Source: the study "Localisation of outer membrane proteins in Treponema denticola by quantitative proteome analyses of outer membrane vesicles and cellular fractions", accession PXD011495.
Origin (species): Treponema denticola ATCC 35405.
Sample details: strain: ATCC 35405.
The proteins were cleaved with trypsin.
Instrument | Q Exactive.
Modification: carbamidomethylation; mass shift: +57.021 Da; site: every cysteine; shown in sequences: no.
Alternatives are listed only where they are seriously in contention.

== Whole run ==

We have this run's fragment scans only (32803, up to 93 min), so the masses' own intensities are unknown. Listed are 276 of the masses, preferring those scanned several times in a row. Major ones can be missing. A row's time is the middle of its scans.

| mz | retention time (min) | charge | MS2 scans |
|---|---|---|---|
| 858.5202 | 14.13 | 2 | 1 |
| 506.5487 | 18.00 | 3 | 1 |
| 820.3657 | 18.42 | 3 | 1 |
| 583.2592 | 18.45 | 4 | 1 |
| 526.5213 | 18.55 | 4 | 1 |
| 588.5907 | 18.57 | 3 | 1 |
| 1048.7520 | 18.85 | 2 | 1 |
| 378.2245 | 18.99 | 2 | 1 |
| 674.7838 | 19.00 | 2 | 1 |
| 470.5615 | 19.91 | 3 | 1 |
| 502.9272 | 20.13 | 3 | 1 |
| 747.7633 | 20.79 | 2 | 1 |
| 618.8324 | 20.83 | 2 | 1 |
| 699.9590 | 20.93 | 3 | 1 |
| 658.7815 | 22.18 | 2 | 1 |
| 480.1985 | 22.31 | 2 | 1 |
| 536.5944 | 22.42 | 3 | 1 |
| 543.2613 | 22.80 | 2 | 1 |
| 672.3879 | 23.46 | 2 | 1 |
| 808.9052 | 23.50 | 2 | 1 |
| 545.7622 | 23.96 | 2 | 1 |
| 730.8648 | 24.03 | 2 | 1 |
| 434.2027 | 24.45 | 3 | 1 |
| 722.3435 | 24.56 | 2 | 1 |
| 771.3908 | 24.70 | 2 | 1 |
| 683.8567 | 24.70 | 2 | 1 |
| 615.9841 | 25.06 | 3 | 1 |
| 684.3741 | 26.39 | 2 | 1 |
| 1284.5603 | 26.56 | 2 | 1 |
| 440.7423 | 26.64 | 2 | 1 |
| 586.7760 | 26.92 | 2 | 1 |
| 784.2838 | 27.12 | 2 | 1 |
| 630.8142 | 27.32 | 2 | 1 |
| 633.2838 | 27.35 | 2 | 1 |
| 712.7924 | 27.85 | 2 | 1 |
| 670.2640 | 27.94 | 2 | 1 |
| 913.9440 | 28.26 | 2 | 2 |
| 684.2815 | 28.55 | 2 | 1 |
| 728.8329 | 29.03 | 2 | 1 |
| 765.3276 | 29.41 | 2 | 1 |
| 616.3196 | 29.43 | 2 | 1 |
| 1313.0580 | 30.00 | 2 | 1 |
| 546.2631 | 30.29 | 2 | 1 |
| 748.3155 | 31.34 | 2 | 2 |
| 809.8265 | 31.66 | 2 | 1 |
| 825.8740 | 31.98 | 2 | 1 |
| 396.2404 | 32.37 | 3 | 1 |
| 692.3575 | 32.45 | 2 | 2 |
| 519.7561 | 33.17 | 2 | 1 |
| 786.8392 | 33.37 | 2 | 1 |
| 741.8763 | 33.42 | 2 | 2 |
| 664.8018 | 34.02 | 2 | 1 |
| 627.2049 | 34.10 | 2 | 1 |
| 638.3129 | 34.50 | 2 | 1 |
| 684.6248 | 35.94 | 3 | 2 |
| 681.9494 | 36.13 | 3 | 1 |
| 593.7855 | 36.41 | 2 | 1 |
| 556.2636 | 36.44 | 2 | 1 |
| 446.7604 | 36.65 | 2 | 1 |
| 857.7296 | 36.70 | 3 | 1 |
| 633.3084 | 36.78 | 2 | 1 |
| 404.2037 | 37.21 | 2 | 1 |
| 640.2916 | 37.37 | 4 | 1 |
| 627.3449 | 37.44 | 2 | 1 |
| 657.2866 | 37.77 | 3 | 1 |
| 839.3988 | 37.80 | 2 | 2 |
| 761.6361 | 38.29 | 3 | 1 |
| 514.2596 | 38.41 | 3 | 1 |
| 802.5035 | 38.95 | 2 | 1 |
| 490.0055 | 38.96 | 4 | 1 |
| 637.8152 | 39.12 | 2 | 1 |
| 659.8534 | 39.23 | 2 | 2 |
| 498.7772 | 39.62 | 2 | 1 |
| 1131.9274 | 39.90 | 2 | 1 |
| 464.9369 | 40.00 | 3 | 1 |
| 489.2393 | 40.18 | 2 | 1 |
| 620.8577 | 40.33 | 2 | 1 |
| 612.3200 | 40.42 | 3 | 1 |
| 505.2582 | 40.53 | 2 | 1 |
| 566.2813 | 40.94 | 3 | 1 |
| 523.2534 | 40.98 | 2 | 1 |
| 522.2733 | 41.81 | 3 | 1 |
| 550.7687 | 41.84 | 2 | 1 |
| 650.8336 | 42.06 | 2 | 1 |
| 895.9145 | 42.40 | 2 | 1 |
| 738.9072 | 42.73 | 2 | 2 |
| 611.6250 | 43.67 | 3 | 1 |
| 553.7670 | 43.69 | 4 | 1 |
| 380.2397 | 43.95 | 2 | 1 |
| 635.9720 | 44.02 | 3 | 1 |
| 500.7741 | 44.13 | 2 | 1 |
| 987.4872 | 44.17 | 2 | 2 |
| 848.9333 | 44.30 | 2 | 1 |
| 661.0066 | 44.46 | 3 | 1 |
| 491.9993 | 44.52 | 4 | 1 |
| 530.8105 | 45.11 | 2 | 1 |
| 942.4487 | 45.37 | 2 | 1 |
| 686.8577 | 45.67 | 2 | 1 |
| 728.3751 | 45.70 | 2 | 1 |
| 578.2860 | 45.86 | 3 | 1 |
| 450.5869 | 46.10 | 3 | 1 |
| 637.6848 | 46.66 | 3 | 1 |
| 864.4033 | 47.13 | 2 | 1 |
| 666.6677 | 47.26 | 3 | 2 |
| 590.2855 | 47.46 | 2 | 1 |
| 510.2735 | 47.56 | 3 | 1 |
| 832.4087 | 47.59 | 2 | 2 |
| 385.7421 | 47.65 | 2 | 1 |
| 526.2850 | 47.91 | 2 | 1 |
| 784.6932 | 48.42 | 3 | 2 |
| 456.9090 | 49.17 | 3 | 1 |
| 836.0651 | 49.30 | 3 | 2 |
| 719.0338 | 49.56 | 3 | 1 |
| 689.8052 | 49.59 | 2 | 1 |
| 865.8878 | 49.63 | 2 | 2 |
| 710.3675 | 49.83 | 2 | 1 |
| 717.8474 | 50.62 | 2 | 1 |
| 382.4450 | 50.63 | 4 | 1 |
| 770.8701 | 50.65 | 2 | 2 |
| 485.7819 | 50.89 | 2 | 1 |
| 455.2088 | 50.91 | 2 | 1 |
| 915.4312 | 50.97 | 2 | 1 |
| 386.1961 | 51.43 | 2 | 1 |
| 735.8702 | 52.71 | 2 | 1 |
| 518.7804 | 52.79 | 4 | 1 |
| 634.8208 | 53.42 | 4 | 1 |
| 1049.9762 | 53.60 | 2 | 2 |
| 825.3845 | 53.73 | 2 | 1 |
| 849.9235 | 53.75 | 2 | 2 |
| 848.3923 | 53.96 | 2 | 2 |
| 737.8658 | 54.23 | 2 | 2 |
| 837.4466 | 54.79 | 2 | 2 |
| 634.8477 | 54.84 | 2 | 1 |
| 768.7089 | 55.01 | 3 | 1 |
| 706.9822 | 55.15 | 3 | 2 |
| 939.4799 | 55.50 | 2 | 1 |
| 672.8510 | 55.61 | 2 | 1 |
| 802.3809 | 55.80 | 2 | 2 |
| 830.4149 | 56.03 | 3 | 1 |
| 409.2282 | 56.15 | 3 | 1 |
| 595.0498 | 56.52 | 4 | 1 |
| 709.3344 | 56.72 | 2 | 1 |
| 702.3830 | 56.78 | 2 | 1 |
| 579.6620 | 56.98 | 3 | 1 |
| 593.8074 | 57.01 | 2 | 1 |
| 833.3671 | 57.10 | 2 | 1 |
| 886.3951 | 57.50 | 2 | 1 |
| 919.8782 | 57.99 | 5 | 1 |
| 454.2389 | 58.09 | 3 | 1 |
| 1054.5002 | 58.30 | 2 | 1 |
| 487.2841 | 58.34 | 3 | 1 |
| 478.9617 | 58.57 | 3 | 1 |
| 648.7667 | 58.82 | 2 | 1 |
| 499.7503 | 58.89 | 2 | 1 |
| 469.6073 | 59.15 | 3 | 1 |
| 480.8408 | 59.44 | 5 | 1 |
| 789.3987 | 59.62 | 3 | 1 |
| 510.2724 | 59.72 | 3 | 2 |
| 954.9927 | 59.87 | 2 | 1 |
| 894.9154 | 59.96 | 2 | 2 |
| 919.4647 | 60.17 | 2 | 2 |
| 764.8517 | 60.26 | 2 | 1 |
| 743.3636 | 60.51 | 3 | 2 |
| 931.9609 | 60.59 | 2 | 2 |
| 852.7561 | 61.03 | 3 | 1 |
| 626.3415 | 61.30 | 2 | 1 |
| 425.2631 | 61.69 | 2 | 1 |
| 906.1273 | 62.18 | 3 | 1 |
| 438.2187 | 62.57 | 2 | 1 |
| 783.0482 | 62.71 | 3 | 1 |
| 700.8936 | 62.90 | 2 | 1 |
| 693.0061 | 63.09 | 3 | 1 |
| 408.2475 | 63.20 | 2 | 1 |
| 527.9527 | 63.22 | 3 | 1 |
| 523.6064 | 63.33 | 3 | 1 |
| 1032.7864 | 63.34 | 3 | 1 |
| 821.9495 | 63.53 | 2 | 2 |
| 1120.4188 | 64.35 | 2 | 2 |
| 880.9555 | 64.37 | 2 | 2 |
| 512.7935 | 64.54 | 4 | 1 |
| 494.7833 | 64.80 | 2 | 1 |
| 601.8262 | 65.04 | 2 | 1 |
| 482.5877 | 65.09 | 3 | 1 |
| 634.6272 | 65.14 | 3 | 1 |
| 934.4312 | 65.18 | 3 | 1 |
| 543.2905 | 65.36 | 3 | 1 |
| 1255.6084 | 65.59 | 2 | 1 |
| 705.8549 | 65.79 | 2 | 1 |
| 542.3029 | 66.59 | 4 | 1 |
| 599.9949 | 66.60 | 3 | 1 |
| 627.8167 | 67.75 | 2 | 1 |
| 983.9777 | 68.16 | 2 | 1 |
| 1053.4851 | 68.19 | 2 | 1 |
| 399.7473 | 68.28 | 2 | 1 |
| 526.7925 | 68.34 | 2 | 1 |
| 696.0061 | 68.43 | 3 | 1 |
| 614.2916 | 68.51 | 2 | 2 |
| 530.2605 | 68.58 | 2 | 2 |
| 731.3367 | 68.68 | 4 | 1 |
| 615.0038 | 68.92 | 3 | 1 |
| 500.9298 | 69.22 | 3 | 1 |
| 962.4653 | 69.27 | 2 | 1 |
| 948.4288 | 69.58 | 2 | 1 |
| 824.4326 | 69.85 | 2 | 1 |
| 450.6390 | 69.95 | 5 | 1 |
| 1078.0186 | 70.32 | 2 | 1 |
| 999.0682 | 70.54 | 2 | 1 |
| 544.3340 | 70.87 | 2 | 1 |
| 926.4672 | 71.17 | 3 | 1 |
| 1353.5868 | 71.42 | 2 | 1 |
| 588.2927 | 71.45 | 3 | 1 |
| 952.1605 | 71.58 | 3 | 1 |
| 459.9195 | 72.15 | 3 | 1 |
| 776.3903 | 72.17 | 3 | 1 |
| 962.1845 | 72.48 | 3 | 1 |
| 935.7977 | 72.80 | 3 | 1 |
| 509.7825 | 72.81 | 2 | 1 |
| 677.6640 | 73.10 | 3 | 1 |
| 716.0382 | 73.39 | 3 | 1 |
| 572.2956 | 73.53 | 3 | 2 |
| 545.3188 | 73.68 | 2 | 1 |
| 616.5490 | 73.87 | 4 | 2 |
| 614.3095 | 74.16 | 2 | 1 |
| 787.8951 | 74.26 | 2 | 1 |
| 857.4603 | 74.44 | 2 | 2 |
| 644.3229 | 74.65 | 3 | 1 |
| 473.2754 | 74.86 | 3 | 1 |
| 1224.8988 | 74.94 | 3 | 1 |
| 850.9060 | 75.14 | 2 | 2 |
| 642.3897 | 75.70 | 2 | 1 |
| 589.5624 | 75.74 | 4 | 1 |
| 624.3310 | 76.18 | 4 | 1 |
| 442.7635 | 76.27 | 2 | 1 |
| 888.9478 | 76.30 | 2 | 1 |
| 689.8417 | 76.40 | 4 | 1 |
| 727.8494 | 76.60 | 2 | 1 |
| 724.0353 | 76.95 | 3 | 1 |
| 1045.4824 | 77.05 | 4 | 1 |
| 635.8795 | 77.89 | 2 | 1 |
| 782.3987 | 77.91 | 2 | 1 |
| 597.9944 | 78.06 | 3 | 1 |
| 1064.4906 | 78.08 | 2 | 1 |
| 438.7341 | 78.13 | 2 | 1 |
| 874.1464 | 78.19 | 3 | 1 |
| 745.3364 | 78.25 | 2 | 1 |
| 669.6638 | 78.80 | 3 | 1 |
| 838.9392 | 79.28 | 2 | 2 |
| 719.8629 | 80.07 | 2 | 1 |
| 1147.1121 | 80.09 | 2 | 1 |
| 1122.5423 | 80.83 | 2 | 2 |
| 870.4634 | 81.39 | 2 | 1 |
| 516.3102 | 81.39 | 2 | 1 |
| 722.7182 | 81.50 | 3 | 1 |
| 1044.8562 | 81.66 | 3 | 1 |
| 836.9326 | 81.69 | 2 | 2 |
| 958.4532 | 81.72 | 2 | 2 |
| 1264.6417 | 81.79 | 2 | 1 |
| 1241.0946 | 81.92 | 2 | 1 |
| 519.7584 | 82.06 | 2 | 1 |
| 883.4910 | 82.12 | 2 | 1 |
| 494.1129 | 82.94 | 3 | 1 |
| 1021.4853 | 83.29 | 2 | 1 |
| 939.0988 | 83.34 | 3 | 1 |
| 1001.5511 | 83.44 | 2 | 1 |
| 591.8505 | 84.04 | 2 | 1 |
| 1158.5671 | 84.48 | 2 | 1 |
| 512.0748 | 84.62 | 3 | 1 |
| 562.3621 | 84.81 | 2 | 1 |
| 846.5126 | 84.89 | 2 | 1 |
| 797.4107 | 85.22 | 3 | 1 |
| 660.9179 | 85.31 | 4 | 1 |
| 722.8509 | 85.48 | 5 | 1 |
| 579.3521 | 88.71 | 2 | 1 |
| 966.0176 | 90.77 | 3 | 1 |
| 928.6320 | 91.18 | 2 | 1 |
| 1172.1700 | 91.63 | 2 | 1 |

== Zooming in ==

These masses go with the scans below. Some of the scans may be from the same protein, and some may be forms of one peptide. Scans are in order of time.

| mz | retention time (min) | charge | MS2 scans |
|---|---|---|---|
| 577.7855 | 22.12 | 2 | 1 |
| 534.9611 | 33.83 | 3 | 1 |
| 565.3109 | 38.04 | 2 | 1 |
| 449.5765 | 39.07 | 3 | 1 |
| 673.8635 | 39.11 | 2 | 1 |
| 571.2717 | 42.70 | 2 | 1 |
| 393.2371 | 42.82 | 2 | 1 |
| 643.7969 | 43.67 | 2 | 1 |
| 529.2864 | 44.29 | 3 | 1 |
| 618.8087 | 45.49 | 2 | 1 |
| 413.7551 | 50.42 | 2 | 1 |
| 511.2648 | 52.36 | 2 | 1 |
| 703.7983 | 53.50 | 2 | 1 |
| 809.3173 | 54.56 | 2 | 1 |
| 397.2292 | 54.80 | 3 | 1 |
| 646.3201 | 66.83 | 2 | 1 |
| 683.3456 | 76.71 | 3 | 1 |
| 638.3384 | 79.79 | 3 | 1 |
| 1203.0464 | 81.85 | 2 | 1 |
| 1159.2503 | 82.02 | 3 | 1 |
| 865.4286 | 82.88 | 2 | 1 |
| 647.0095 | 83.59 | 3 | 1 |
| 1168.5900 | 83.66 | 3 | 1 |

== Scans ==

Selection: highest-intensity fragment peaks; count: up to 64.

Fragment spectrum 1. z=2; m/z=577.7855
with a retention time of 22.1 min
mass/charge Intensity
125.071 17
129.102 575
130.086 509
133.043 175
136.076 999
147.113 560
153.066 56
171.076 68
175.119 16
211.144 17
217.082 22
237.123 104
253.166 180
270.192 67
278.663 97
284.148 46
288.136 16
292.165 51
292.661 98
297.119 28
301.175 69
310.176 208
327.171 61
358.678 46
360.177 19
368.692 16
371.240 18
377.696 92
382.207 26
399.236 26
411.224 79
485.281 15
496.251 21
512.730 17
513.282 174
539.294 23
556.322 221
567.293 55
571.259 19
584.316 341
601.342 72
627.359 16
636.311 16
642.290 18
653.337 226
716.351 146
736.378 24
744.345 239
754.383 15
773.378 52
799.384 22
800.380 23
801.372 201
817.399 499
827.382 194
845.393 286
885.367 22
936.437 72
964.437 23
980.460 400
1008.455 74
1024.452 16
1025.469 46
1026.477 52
Assignment: LRENACTYK
ID confidence: 99%
Not ruled out: none
Fragment matches:
- y(1)-H2O, 129.102
- y(1)-NH3, 130.086
- imm. C(cam), 133.043
- imm. Y, 136.076
- y(1), 147.113
- b(2)-NH3, 253.166
- b(2), 270.192
- b(5)-NH3^2, 284.148
- y(2)-H2O, 292.165
- b(5)^2, 292.661
- y(2), 310.176
- a(3), 371.240
- b(3)-NH3, 382.207
- b(3), 399.236
- y(3), 411.224
- a(4), 485.281
- b(4)-NH3, 496.251
- y(8)-NH3^2, 512.730
- b(4), 513.282
- a(5), 556.322
- b(5)-NH3, 567.293
- y(4), 571.259
- b(5), 584.316
- y(5), 642.290
- a(6), 716.351
- b(6), 744.345
- a(7), 817.399
- b(7)-H2O, 827.382
- b(7), 845.393
- a(8), 980.460
- b(8), 1008.455
- y(8)-NH3, 1024.452

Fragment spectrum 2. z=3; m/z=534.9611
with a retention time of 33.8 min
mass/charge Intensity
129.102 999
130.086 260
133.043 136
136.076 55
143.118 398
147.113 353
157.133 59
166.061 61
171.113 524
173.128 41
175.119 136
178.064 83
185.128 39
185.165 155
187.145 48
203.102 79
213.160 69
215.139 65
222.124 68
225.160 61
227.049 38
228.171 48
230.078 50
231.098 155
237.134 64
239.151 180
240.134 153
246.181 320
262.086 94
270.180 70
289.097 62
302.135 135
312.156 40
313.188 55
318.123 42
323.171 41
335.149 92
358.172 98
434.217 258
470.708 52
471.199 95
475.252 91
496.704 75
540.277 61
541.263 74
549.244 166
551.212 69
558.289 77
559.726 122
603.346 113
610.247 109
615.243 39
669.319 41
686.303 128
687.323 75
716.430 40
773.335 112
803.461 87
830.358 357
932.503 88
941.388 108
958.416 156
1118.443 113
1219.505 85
Assignment: QKTEAIESIKNDVK
ID confidence: 99%
Not ruled out: none
Fragment matches:
- y(1)-H2O, 129.102
- y(1)-NH3, 130.086
- y(1), 147.113
- y(2)-H2O, 228.171
- b(2)-H2O, 239.151
- b(2)-NH3, 240.134
- y(2), 246.181
- int(TEA), 302.135
- int(KND), 358.172
- y(4), 475.252
- b(5)-H2O, 540.277
- b(5)-NH3, 541.263
- b(5), 558.289
- y(5), 603.346
- y(6), 716.430
- y(7), 803.461
- y(8), 932.503
Another precursor seems to contribute: VAVLTCQGSHDVCR [z=3] - b(2) 171.113, y(1) 175.119, b(3) 270.180, y(2) 335.149, y(3) 434.217, y(4) 549.244, y(5) 686.303, y(6) 773.335, y(7) 830.358, y(8) 958.416, y(9) 1118.443

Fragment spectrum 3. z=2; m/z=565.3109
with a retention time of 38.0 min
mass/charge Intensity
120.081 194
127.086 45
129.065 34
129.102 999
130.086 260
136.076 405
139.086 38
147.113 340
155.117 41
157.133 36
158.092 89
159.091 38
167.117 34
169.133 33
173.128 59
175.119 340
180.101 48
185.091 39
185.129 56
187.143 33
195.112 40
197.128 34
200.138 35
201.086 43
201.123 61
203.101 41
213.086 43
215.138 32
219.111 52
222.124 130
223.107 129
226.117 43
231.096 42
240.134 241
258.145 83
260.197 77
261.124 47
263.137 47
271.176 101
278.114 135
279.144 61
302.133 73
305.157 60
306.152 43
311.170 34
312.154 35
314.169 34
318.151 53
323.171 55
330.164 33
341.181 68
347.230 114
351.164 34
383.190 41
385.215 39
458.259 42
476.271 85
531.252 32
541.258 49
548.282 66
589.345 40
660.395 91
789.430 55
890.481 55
Assignment: (pyro)-QKTEAIESIK
ID confidence: 99%
Not ruled out: none
Fragment matches:
- y(1)-H2O, 129.102
- y(1)-NH3, 130.086
- y(1), 147.113
- b(2)-H2O, 222.124
- b(2)-NH3, 223.107
- b(2), 240.134
- y(2), 260.197
- int(TEA), 302.133
- int(IES-H2O), 312.154
- int(EAI), 314.169
- b(3)-H2O, 323.171
- int(IES), 330.164
- b(3), 341.181
- y(3), 347.230
- b(7)-H2O^2, 383.190
- y(4)-H2O, 458.259
- y(4), 476.271
- b(5), 541.258
- y(6), 660.395
- y(7), 789.430
- y(8), 890.481

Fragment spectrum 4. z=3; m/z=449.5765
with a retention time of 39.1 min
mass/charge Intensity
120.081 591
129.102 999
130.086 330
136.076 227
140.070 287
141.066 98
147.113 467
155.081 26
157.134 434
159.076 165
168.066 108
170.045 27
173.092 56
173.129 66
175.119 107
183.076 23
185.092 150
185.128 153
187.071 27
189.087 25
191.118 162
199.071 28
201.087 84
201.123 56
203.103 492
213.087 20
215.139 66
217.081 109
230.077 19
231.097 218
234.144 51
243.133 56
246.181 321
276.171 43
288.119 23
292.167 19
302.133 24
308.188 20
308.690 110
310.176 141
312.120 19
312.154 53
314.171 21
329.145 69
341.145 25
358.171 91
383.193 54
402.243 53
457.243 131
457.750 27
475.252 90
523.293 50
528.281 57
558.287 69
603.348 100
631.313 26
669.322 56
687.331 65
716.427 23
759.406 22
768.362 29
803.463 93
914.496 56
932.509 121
Compared with scan 2, this peptide measures about 256.15 Da lighter. Recurring here: scan 2's y(1), y(2), y(4), y(5), y(6), y(7) and y(8). Shifted by that mass: that scan's b(5) to 302.133 (b(3) here).
Assignment: TEAIESIKNDVK
ID confidence: 99%
Not ruled out: none
Fragment matches:
- y(1)-H2O, 129.102
- y(1)-NH3, 130.086
- y(1), 147.113
- a(2), 203.103
- b(2)-H2O, 213.087
- b(2), 231.097
- y(2), 246.181
- b(3), 302.133
- int(EAI), 314.171
- int(NDV), 329.145
- int(KND), 358.171
- y(7)^2, 402.243
- y(4)-H2O, 457.243
- y(8)-H2O^2, 457.750
- y(4), 475.252
- y(9)^2, 523.293
- y(5), 603.348
- y(6), 716.427
- y(7), 803.463
- y(8)-H2O, 914.496
- y(8), 932.509

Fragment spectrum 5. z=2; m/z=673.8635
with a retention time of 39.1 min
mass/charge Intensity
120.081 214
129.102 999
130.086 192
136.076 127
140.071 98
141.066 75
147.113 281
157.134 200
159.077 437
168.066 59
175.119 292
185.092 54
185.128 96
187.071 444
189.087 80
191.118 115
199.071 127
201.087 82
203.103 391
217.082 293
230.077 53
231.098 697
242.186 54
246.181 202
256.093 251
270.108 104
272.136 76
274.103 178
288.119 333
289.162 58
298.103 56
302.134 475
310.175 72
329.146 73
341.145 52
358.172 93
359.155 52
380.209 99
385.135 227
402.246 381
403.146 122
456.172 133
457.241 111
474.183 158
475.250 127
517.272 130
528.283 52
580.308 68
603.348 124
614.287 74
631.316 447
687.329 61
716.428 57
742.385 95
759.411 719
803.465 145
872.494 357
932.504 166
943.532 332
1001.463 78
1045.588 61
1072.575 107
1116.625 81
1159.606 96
The same neutral mass as scan 4, at another charge and at about the same time. The peaks in common include that scan's b(3), y(1), y(2), y(4), y(5), y(6), y(7) and y(8).
Assignment: TEAIESIKNDVK
ID confidence: 99%
Not ruled out: none
Fragment matches:
- y(1)-H2O, 129.102
- y(1)-NH3, 130.086
- y(1), 147.113
- a(2), 203.103
- b(2), 231.098
- y(2), 246.181
- b(3), 302.134
- int(NDV), 329.146
- int(KND), 358.172
- y(4)-H2O, 457.241
- y(4), 475.250
- y(5), 603.348
- y(6), 716.428
- y(7), 803.465
- y(8), 932.504
- y(9), 1045.588
- y(10), 1116.625

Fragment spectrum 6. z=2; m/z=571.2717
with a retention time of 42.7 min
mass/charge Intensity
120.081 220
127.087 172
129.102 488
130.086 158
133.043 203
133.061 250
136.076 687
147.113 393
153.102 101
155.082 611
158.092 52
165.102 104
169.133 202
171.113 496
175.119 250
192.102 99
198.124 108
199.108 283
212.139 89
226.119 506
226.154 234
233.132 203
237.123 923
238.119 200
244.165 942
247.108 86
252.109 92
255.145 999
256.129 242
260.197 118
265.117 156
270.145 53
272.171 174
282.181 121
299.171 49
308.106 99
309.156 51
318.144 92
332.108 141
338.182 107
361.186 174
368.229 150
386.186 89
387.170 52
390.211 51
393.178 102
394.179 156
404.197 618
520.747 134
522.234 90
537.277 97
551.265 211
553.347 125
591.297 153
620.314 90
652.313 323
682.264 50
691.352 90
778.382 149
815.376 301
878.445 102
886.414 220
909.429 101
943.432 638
Assignment: TPGAYTFCPK
ID confidence: 99%
Not ruled out: none
Fragment matches:
- imm. F, 120.081
- int(PG-CO), 127.087
- y(1)-H2O, 129.102
- y(1)-NH3, 130.086
- imm. C(cam), 133.043
- imm. Y, 136.076
- y(1), 147.113
- int(PG), 155.082
- a(2), 171.113
- b(2), 199.108
- int(PGA), 226.119
- y(2)-H2O, 226.154
- int(YT-CO), 237.123
- b(3)-H2O, 238.119
- y(2), 244.165
- int(YT-H2O), 247.108
- b(3), 256.129
- int(YT), 265.117
- int(FC), 308.106
- b(4)-H2O, 309.156
- y(5)-NH3^2, 318.144
- y(3)-H2O, 386.186
- y(3)-NH3, 387.170
- int(GAYT), 393.178
- y(3), 404.197
- y(9)^2, 520.747
- y(4), 551.265
- y(5), 652.313
- y(6), 815.376
- y(7), 886.414
- y(8), 943.432

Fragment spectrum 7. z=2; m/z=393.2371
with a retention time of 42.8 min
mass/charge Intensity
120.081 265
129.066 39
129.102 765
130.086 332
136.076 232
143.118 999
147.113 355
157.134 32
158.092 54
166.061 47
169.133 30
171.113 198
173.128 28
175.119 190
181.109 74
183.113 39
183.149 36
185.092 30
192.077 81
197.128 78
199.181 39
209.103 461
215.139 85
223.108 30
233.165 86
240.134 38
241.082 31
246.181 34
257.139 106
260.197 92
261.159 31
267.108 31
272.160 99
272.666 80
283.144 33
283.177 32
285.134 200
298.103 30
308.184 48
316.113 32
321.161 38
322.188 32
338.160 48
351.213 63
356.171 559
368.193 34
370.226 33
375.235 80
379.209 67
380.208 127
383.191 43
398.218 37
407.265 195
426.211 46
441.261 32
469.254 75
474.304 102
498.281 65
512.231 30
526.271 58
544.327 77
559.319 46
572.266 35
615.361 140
Assignment: GLAHFLK
ID confidence: 95%
Not ruled out: none
Fragment matches:
- imm. F, 120.081
- y(1)-H2O, 129.102
- y(1)-NH3, 130.086
- a(2), 143.118
- y(1), 147.113
- b(2), 171.113
- y(2), 260.197
- y(4)^2, 272.666
- y(5)^2, 308.184
- int(LAH), 322.188
- a(4), 351.213
- int(AHF), 356.171
- b(4), 379.209
- int(HFL), 398.218
- y(3), 407.265
- int(LAHF), 469.254
- y(4), 544.327
- y(5), 615.361

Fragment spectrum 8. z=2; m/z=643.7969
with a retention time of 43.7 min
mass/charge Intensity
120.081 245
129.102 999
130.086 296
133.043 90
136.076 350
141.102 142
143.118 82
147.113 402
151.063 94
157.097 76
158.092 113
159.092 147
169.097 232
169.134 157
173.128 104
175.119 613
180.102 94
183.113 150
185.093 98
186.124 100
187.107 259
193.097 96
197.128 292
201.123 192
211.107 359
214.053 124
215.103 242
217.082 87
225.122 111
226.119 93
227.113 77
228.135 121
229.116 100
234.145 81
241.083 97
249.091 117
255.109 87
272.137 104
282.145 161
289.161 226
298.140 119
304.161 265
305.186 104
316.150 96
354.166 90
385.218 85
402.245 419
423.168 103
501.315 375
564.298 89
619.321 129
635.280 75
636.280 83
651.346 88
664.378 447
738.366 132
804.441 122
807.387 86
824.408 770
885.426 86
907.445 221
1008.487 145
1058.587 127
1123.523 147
Assignment: VDTM(ox)CYVLNR
ID confidence: 99%
Not ruled out: none
Fragment matches:
- imm. C(cam), 133.043
- imm. Y, 136.076
- y(1)-NH3, 158.092
- y(1), 175.119
- a(2), 187.107
- b(2), 215.103
- y(2)-NH3, 272.137
- y(2), 289.161
- b(3)-H2O, 298.140
- b(3), 316.150
- y(3)-NH3, 385.218
- y(3), 402.245
- int(CYV), 423.168
- y(4), 501.315
- precursor-NH3^2, 635.280
- y(5), 664.378
- y(6)-NH3, 807.387
- y(6), 824.408
- y(7)-CH4SO, 907.445
- y(8)-CH4SO, 1008.487
- y(9)-CH4SO, 1123.523

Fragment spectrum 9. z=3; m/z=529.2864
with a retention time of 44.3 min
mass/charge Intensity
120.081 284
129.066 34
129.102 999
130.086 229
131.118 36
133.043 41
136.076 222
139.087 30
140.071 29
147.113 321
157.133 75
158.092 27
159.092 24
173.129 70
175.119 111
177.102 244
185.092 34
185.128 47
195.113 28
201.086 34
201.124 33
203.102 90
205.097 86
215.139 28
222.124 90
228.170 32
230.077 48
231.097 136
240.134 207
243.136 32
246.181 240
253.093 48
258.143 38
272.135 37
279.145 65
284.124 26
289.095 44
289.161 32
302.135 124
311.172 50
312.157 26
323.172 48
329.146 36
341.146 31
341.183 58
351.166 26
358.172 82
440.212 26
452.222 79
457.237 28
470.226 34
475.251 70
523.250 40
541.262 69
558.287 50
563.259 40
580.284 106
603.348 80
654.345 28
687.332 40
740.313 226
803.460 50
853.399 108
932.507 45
Against scan 2, the neutral mass is about 17.02 Da lighter. Shared peaks include scan 2's y(1), y(2), y(4), y(5), y(7) and y(8). Shifted by that mass: scan 2's b(5) to 541.262.
Assignment: (pyro)-QKTEAIESIKNDVK
ID confidence: 99%
Not ruled out: none
Fragment matches:
- y(1)-H2O, 129.102
- y(1)-NH3, 130.086
- y(1), 147.113
- b(2)-H2O, 222.124
- y(2)-H2O, 228.170
- b(2), 240.134
- y(2), 246.181
- int(TEA-H2O), 284.124
- int(TEA), 302.135
- b(3)-H2O, 323.172
- int(NDV), 329.146
- b(3), 341.183
- int(KND), 358.172
- y(4)-H2O, 457.237
- b(4), 470.226
- y(4), 475.251
- b(5)-H2O, 523.250
- b(5), 541.262
- y(5), 603.348
- b(6), 654.345
- y(7), 803.460
- b(8)-NH3, 853.399
- y(8), 932.507

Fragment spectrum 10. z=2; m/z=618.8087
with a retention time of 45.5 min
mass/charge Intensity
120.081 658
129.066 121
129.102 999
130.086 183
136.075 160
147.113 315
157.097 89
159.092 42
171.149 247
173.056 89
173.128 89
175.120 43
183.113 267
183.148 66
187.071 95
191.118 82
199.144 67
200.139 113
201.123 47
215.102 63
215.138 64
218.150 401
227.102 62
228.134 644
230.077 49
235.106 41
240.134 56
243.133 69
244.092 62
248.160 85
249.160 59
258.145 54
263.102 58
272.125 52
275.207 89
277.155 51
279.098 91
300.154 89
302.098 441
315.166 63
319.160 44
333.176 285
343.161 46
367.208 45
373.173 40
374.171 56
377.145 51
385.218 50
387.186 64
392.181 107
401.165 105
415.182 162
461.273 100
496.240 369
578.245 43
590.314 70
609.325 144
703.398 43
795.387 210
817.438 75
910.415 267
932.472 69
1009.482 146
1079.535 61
Assignment: GAVVDGEIYDAK
ID confidence: 99%
Not ruled out: none
Fragment matches:
- b(2), 129.066
- y(1)-H2O, 129.102
- y(1)-NH3, 130.086
- imm. Y, 136.075
- y(1), 147.113
- a(3), 200.139
- y(2)-NH3, 201.123
- y(2), 218.150
- b(3), 228.134
- int(VDG), 272.125
- int(GEI), 300.154
- int(DGE), 302.098
- y(3)-H2O, 315.166
- y(3), 333.176
- int(IYD), 392.181
- int(VDGE), 401.165
- int(DGEI), 415.182
- y(4), 496.240
- y(5), 609.325
- y(7), 795.387
- y(8), 910.415
- y(9), 1009.482

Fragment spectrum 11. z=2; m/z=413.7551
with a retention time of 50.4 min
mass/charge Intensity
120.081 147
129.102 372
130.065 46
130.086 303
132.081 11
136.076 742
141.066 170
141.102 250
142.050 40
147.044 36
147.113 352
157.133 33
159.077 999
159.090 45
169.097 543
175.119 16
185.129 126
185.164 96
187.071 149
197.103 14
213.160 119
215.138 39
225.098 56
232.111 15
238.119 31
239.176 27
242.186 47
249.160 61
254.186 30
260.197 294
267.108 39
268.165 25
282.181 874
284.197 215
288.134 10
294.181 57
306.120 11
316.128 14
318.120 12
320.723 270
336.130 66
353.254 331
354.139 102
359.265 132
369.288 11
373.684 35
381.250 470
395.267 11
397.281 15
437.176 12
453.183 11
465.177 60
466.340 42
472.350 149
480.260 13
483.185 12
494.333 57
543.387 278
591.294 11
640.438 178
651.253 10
Assignment: DAPALVIK
ID confidence: 95%
Not ruled out: none
Fragment matches:
- y(1)-H2O, 129.102
- y(1)-NH3, 130.086
- y(1), 147.113
- a(2), 159.077
- b(2), 187.071
- y(2)-H2O, 242.186
- y(2), 260.197
- int(PAL), 282.181
- int(ALV), 284.197
- y(6)^2, 320.723
- y(3), 359.265
- int(PALV), 381.250
- int(ALVI), 397.281
- y(4), 472.350
- int(PALVI), 494.333
- y(5), 543.387
- y(6), 640.438

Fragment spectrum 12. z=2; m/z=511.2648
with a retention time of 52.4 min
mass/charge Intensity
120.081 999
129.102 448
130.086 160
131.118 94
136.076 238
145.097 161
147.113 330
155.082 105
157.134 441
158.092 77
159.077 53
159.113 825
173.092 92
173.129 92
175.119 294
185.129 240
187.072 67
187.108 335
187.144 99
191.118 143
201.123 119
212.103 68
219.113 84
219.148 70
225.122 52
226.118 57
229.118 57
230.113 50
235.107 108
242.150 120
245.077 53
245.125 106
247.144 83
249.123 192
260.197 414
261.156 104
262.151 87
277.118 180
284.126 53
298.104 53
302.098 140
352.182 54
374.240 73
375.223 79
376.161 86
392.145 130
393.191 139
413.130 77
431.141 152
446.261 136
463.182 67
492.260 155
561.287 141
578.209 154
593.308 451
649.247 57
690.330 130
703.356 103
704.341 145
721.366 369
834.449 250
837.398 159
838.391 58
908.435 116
Assignment: IAFEDADIK
ID confidence: 99%
Not ruled out: none
Fragment matches:
- imm. F, 120.081
- y(1)-H2O, 129.102
- y(1)-NH3, 130.086
- y(1), 147.113
- a(2), 157.134
- b(2), 185.129
- y(2), 260.197
- int(DAD), 302.098
- y(3), 375.223
- int(FED), 392.145
- int(EDAD), 431.141
- y(4), 446.261
- int(AFED), 463.182
- y(5), 561.287
- y(6), 690.330
- y(7), 837.398
- y(8), 908.435

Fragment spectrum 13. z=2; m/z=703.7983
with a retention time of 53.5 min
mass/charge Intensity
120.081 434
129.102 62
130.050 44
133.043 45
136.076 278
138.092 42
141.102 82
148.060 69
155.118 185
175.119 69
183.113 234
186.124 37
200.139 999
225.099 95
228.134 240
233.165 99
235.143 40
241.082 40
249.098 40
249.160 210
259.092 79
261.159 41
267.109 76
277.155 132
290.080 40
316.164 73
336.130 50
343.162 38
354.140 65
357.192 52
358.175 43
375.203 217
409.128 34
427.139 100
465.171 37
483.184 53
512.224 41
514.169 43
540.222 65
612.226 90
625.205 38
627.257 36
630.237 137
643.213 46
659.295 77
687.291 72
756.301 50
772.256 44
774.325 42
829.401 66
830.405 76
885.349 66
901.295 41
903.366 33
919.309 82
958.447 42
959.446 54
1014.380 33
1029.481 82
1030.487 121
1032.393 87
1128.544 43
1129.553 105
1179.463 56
Assignment: NLFLCEHSEEE
ID confidence: 90%
Not ruled out: none
Fragment matches:
- imm. F, 120.081
- y(1)-H2O, 130.050
- imm. C(cam), 133.043
- y(1), 148.060
- a(2), 200.139
- int(HS), 225.099
- b(2), 228.134
- int(LF-CO), 233.165
- int(EH-H2O), 249.098
- y(2)-H2O, 259.092
- int(LF), 261.159
- int(EH), 267.109
- int(CE), 290.080
- int(EHS-H2O), 336.130
- int(EHS), 354.140
- b(3)-H2O, 357.192
- b(3)-NH3, 358.175
- b(3), 375.203
- int(CEH-H2O), 409.128
- int(CEH), 427.139
- int(EHSE), 483.184
- int(CEHS), 514.169
- int(LCEH), 540.222
- y(5)-H2O, 612.226
- y(5), 630.237
- y(7)-H2O, 901.295
- y(7), 919.309
- y(8)-H2O, 1014.380
- y(8), 1032.393
- y(9), 1179.463

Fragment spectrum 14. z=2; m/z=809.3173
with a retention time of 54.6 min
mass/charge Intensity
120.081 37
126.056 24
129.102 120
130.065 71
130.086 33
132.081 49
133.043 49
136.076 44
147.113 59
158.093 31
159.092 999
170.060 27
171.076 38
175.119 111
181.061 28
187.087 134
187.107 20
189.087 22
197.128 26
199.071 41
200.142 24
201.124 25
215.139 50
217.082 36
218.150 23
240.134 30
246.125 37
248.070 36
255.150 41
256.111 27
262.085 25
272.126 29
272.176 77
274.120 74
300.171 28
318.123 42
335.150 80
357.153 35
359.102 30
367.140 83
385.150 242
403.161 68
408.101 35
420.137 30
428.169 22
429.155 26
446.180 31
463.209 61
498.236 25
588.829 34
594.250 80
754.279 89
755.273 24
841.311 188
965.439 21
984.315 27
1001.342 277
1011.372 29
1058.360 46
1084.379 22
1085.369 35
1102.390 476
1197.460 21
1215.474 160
Assignment: ESWLTCSCMQCR
ID confidence: 99%
Not ruled out: none
Fragment matches:
- imm. C(cam), 133.043
- y(1)-NH3, 158.093
- imm. W, 159.092
- y(1), 175.119
- a(2), 189.087
- int(LT-H2O), 197.128
- b(2)-H2O, 199.071
- int(LT), 215.139
- b(2), 217.082
- int(SW-CO), 246.125
- int(CS), 248.070
- int(TC), 262.085
- int(WL-CO), 272.176
- int(SW), 274.120
- int(WL), 300.171
- y(2)-NH3, 318.123
- y(2), 335.150
- b(3)-H2O, 385.150
- b(3), 403.161
- int(CSC), 408.101
- int(CMQ), 420.137
- y(3)-NH3, 446.180
- y(3), 463.209
- b(4)-H2O, 498.236
- y(4), 594.250
- y(5), 754.279
- y(6), 841.311
- y(7)-NH3, 984.315
- y(7), 1001.342
- y(8)-H2O, 1084.379
- y(8)-NH3, 1085.369
- y(8), 1102.390
- y(9)-H2O, 1197.460
- y(9), 1215.474

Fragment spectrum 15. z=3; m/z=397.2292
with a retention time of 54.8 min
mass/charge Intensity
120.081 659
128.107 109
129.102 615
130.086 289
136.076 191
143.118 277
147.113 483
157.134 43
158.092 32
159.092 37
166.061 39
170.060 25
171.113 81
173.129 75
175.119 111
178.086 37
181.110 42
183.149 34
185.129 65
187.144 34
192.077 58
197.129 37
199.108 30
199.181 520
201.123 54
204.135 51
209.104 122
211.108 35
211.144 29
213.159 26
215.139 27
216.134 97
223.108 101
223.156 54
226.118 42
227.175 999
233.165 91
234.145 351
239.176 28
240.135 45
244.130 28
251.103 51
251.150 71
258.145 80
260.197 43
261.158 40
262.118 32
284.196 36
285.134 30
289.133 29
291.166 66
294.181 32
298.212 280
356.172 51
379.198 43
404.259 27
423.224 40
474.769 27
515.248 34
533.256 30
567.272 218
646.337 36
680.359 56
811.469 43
Compared with scan 7, this peptide measures about 404.21 Da heavier. The peaks in common include scan 7's b(2) and y(1). Shifted by that mass, divided by the ion's charge: scan 7's y(3) to 811.469 (y(6) here), y(4)^2 to 474.769 (y(7)^2 here).
Assignment: GLAHFLKFEK
ID confidence: 99%
Not ruled out: none
Fragment matches:
- imm. F, 120.081
- y(1)-H2O, 129.102
- y(1)-NH3, 130.086
- a(2), 143.118
- y(1), 147.113
- b(2), 171.113
- y(2)-H2O, 258.145
- int(AHF), 356.172
- y(3), 423.224
- y(7)^2, 474.769
- y(6), 811.469

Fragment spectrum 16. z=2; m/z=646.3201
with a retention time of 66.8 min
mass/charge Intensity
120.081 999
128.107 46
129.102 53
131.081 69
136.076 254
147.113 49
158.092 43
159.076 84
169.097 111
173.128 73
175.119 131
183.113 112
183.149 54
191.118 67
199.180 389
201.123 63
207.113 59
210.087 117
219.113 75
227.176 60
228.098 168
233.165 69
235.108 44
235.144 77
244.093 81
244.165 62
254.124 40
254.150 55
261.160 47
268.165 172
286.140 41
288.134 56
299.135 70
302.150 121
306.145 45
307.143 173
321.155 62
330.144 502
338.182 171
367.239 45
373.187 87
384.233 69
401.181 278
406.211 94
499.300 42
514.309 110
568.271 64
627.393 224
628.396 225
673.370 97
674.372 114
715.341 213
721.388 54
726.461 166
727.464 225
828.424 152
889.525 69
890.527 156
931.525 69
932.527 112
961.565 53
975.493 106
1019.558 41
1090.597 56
Assignment: ASSAFIFTEYR
ID confidence: 99%
Not ruled out: none
Fragment matches:
- imm. F, 120.081
- a(2), 131.081
- imm. Y, 136.076
- y(1)-NH3, 158.092
- b(2), 159.076
- y(1), 175.119
- b(3)-H2O, 228.098
- int(SAF-H2O), 288.134
- b(4)-H2O, 299.135
- int(SAF), 306.145
- y(2)-NH3, 321.155
- y(2), 338.182
- y(4), 568.271
- y(5), 715.341
- y(6), 828.424
- y(7), 975.493

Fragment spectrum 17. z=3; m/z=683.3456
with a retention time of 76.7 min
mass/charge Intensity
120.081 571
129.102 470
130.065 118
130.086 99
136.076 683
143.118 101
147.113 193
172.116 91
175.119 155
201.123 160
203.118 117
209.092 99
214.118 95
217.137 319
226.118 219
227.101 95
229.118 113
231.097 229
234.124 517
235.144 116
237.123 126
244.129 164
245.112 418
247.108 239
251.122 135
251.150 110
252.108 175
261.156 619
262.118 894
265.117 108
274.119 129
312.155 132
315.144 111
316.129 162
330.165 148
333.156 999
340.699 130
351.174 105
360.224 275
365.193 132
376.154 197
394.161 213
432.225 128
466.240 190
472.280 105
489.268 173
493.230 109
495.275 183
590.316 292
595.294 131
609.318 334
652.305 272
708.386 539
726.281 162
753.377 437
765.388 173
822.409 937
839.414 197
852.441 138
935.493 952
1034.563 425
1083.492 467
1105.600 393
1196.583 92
Assignment: MIIHNVMEDLVYTEVNK
ID confidence: 99%
Not ruled out: none
Fragment matches:
- y(1)-H2O, 129.102
- y(1)-NH3, 130.086
- imm. Y, 136.076
- y(1), 147.113
- a(2), 217.137
- y(2)-NH3, 244.129
- y(2), 261.156
- int(TEV-H2O), 312.155
- int(TEV), 330.165
- int(HNV), 351.174
- y(3), 360.224
- int(IHN), 365.193
- int(YTE), 394.161
- y(4), 489.268
- int(VYTE), 493.230
- b(4), 495.275
- y(5), 590.316
- b(5), 609.318
- b(6), 708.386
- y(6), 753.377
- y(7), 852.441
- b(9), 1083.492
- b(10), 1196.583

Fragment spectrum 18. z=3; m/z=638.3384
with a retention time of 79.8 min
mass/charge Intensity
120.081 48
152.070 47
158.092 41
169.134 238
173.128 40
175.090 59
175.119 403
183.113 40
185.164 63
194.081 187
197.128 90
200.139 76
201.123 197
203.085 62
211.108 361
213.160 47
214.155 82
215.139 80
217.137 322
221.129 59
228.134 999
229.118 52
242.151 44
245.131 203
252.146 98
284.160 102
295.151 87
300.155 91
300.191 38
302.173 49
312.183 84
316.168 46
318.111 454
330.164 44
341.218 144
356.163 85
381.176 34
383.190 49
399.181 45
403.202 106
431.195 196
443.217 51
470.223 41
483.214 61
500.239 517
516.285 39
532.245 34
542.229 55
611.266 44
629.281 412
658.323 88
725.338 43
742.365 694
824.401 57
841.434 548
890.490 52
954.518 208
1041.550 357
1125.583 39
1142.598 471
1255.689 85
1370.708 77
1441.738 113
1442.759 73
Assignment: VQIMADITSLVIEGMHR
ID confidence: 99%
Not ruled out: none
Fragment matches:
- y(1)-NH3, 158.092
- int(SL-CO), 173.128
- int(MA-CO), 175.090
- y(1), 175.119
- int(SL-H2O), 183.113
- int(LV-CO), 185.164
- int(IT-H2O), 197.128
- a(2), 200.139
- int(SL), 201.123
- int(MA), 203.085
- b(2)-NH3, 211.108
- int(LV), 213.160
- int(QI-CO), 214.155
- int(IT), 215.139
- int(IM-CO), 217.137
- b(2), 228.134
- int(DI), 229.118
- int(QI), 242.151
- int(IM), 245.131
- int(ITS-H2O), 284.160
- y(2)-NH3, 295.151
- int(ADI), 300.155
- int(SLV), 300.191
- int(ITS), 302.173
- int(IMA), 316.168
- int(MAD), 318.111
- int(DIT), 330.164
- b(3), 341.218
- int(IMAD), 431.195
- y(3), 443.217
- y(4)-NH3, 483.214
- y(4), 500.239
- y(5)-H2O, 611.266
- y(5), 629.281
- b(6), 658.323
- y(6)-NH3, 725.338
- y(6), 742.365
- y(7)-NH3, 824.401
- y(7), 841.434
- y(8), 954.518
- y(9), 1041.550
- y(10), 1142.598
- y(11), 1255.689
- y(12), 1370.708
- y(13), 1441.738

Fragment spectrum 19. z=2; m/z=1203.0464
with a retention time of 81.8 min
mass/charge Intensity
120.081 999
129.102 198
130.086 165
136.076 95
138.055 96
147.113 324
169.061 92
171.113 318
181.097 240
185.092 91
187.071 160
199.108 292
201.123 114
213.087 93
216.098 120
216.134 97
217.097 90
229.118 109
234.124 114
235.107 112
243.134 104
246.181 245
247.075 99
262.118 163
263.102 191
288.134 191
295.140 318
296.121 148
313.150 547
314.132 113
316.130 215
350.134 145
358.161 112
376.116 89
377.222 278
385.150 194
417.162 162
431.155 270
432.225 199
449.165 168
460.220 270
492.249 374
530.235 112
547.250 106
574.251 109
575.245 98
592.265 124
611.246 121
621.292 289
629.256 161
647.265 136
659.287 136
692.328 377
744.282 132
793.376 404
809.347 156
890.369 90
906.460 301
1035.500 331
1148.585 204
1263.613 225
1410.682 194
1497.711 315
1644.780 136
Assignment: EGFDPTNFSFDIELTAEDMVK
ID confidence: 99%
Not ruled out: none
Fragment matches:
- imm. F, 120.081
- y(1)-H2O, 129.102
- y(1)-NH3, 130.086
- y(1), 147.113
- b(2)-H2O, 169.061
- int(PT-CO), 171.113
- int(PT-H2O), 181.097
- int(DP-CO), 185.092
- b(2), 187.071
- int(PT), 199.108
- int(DI-CO), 201.123
- int(DP), 213.087
- int(TN), 216.098
- int(FS-H2O), 217.097
- int(DI), 229.118
- int(NF-CO), 234.124
- int(FS), 235.107
- int(IE), 243.134
- y(2), 246.181
- int(DM), 247.075
- int(NF), 262.118
- int(FD), 263.102
- int(PTN-H2O), 295.140
- int(DPT-H2O), 296.121
- int(PTN), 313.150
- int(DPT), 314.132
- b(3)-H2O, 316.130
- int(SFD), 350.134
- int(DIE), 358.161
- int(EDM), 376.116
- y(3), 377.222
- int(TAED), 417.162
- b(4)-H2O, 431.155
- b(4), 449.165
- int(PTNF), 460.220
- y(4), 492.249
- int(PTNFS), 547.250
- y(5), 621.292
- b(6)-H2O, 629.256
- b(6), 647.265
- y(6), 692.328
- b(7)-NH3, 744.282
- y(7), 793.376
- b(8)-H2O, 890.369
- y(8), 906.460
- y(9), 1035.500
- y(10), 1148.585
- y(11), 1263.613
- y(12), 1410.682
- y(13), 1497.711
- y(14), 1644.780

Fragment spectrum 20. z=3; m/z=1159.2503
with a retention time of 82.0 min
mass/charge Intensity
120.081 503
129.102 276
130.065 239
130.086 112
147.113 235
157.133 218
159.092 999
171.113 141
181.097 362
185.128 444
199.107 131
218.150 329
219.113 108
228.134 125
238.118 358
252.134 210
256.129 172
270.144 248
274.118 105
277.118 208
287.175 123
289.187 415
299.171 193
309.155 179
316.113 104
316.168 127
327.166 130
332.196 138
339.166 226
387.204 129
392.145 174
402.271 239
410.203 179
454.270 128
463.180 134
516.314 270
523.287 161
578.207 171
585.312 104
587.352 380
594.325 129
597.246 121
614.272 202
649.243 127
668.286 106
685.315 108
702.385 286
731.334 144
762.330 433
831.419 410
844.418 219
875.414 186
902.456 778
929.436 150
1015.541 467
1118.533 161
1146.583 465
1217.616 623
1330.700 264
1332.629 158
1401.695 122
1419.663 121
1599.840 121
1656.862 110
Assignment: IAFEDADIKDVDSWLTGPTALAMIAEDANLAAK
ID confidence: 99%
Not ruled out: none
Fragment matches:
- imm. F, 120.081
- y(1)-H2O, 129.102
- y(1)-NH3, 130.086
- y(1), 147.113
- a(2), 157.133
- imm. W, 159.092
- int(PT-CO), 171.113
- int(PT-H2O), 181.097
- b(2), 185.128
- int(PT), 199.107
- y(2), 218.150
- int(AF), 219.113
- int(NL), 228.134
- int(TGP-H2O), 238.118
- int(PTA-H2O), 252.134
- int(TGP), 256.129
- int(PTA), 270.144
- int(SW), 274.118
- int(FE), 277.118
- y(3), 289.187
- int(ANL), 299.171
- int(EDA), 316.113
- int(LAM), 316.168
- int(GPTA), 327.166
- b(3), 332.196
- int(SWL), 387.204
- int(FED), 392.145
- y(4), 402.271
- int(AFED), 463.180
- y(5), 516.314
- y(6), 587.352
- b(7), 762.330
- y(8), 831.419
- b(8), 875.414
- y(9), 902.456
- y(10), 1015.541
- b(10), 1118.533
- y(11), 1146.583
- y(13), 1330.700
- b(12), 1332.629
- b(13), 1419.663
- y(16), 1599.840
- y(17), 1656.862

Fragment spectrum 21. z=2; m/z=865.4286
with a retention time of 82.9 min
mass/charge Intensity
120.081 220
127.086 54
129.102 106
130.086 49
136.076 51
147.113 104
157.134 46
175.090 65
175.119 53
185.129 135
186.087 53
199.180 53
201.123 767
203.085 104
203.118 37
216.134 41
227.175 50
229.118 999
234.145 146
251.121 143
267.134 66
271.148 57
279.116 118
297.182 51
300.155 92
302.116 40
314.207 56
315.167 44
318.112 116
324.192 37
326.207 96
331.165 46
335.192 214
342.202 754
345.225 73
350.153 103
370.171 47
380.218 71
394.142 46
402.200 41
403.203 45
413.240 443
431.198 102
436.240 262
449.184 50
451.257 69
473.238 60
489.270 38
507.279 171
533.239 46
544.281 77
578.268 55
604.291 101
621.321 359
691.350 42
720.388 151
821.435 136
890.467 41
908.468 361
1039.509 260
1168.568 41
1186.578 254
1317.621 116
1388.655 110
Assignment: DLIAMFMSTVNATTSK
ID confidence: 99%
Not ruled out: none
Fragment matches:
- imm. F, 120.081
- y(1)-H2O, 129.102
- y(1)-NH3, 130.086
- y(1), 147.113
- int(IA-CO), 157.134
- int(AM-CO), 175.090
- int(IA), 185.129
- int(NA), 186.087
- int(LI-CO), 199.180
- a(2), 201.123
- int(AM), 203.085
- y(2)-H2O, 216.134
- int(LI), 227.175
- b(2), 229.118
- y(2), 234.145
- int(MF-CO), 251.121
- int(MF), 279.116
- a(3), 314.207
- int(TVN), 315.167
- b(3)-H2O, 324.192
- y(3), 335.192
- b(3), 342.202
- int(AMF), 350.153
- int(STVN), 402.200
- b(4), 413.240
- y(4), 436.240
- y(5)-H2O, 489.270
- y(5), 507.279
- b(5), 544.281
- y(6)-NH3, 604.291
- y(6), 621.321
- b(6), 691.350
- y(7), 720.388
- y(8), 821.435
- y(9)-H2O, 890.467
- y(9), 908.468
- y(10), 1039.509
- y(11)-H2O, 1168.568
- y(11), 1186.578
- y(12), 1317.621
- y(13), 1388.655

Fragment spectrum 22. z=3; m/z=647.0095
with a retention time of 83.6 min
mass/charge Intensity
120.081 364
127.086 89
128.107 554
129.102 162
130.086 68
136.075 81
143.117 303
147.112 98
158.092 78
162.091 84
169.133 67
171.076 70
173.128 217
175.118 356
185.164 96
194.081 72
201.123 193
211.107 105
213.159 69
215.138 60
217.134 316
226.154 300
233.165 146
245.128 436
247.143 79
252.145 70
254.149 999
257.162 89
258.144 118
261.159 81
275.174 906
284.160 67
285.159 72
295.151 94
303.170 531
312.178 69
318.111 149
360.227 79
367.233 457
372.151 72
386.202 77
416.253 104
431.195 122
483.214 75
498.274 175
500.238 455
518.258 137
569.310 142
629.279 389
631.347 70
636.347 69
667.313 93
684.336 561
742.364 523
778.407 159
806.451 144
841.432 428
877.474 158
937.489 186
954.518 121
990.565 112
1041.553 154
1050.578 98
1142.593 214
Against scan 18, this peptide measures about 26.01 Da heavier. Shared peaks include scan 18's y(1), y(4), y(5), y(6), y(7), y(8), y(9) and y(10). Shifted by that mass: that scan's b(2) to 254.149, b(3) to 367.233, b(6) to 684.336.
Assignment: (+26)-VQIMADITSLVIEGMHR
ID confidence: 90%
Not ruled out: none
Fragment matches:
- y(1)-NH3, 158.092
- int(SL-CO), 173.128
- y(1), 175.118
- int(LV-CO), 185.164
- int(SL), 201.123
- int(LV), 213.159
- int(IT), 215.138
- a(2), 226.154
- b(2), 254.149
- y(2)-NH3, 295.151
- y(2), 312.178
- int(MAD), 318.111
- b(3), 367.233
- int(IMAD), 431.195
- y(4)-NH3, 483.214
- b(4), 498.274
- y(4), 500.238
- b(5), 569.310
- y(5), 629.279
- b(6)-NH3, 667.313
- b(6), 684.336
- y(6), 742.364
- y(7), 841.432
- y(8)-NH3, 937.489
- y(8), 954.518
- y(9), 1041.553
- y(10), 1142.593

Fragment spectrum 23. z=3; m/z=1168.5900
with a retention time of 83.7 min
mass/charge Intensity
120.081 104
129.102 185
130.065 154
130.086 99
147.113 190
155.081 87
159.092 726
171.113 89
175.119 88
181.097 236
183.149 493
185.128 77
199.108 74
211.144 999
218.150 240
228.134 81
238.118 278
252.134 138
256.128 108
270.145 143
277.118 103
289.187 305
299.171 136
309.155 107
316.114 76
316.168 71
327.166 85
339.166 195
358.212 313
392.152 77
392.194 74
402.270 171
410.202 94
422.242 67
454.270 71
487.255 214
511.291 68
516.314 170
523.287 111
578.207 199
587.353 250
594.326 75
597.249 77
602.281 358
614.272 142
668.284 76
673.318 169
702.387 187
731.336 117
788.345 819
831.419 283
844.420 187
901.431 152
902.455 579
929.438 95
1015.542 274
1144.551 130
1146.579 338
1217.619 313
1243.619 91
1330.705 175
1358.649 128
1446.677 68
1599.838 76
Assignment: no reliable match

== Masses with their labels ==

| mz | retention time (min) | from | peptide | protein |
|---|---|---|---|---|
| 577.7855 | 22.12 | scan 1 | LRENACTYK | rplJ |
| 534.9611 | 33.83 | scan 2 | QKTEAIESIKNDVK | rplJ |
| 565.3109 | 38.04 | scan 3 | (pyro)-QKTEAIESIK | rplJ |
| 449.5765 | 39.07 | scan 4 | TEAIESIKNDVK | rplJ |
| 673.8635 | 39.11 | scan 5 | TEAIESIKNDVK | rplJ |
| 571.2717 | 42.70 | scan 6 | TPGAYTFCPK | Late competence development protein ComFB (Q73MV1) |
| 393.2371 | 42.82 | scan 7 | GLAHFLK | Late competence development protein ComFB (Q73MV1) |
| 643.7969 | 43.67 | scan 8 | VDTM(ox)CYVLNR | Late competence development protein ComFB (Q73MV1) |
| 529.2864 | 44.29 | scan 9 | (pyro)-QKTEAIESIKNDVK | rplJ |
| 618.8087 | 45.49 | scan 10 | GAVVDGEIYDAK | rplJ |
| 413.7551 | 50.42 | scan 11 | DAPALVIK | rplJ |
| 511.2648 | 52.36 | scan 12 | IAFEDADIK | rplJ |
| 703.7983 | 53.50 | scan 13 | NLFLCEHSEEE | Late competence development protein ComFB (Q73MV1) |
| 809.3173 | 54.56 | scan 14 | ESWLTCSCMQCR | Late competence development protein ComFB (Q73MV1) |
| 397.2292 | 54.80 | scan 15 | GLAHFLKFEK | Late competence development protein ComFB (Q73MV1) |
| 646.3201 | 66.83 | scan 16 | ASSAFIFTEYR | rplJ |
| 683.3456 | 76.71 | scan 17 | MIIHNVMEDLVYTEVNK | Late competence development protein ComFB (Q73MV1) |
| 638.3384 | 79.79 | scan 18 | VQIMADITSLVIEGMHR | Late competence development protein ComFB (Q73MV1) |
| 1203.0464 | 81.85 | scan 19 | EGFDPTNFSFDIELTAEDMVK | Late competence development protein ComFB (Q73MV1) |
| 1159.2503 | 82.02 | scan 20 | IAFEDADIKDVDSWLTGPTALAMIAEDANLAAK | rplJ |
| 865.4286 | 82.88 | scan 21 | DLIAMFMSTVNATTSK | rplJ |
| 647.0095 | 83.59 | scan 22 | (+26)-VQIMADITSLVIEGMHR | Late competence development protein ComFB (Q73MV1) |
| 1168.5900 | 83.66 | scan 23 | unknown | - |

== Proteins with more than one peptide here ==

- Scans 1, 2, 3, 4, 5, 9, 10, 11, 12, 16, 20 and 21: 10 peptides of Large ribosomal subunit protein uL10 (rplJ, Q73JJ5). These scans cover residues 11-35, 49-57, 66-98, 106-125 and 138-153 of its 205 residues.
- Scans 6, 7, 8, 13, 14, 15, 17, 18, 19 and 22: 9 peptides of Late competence development protein ComFB (TDE_1406, Q73MV1). These scans cover residues 1-17, 27-48, 59-68, 72-88, 159-168, 190-210 and 223-233 of its 233 residues.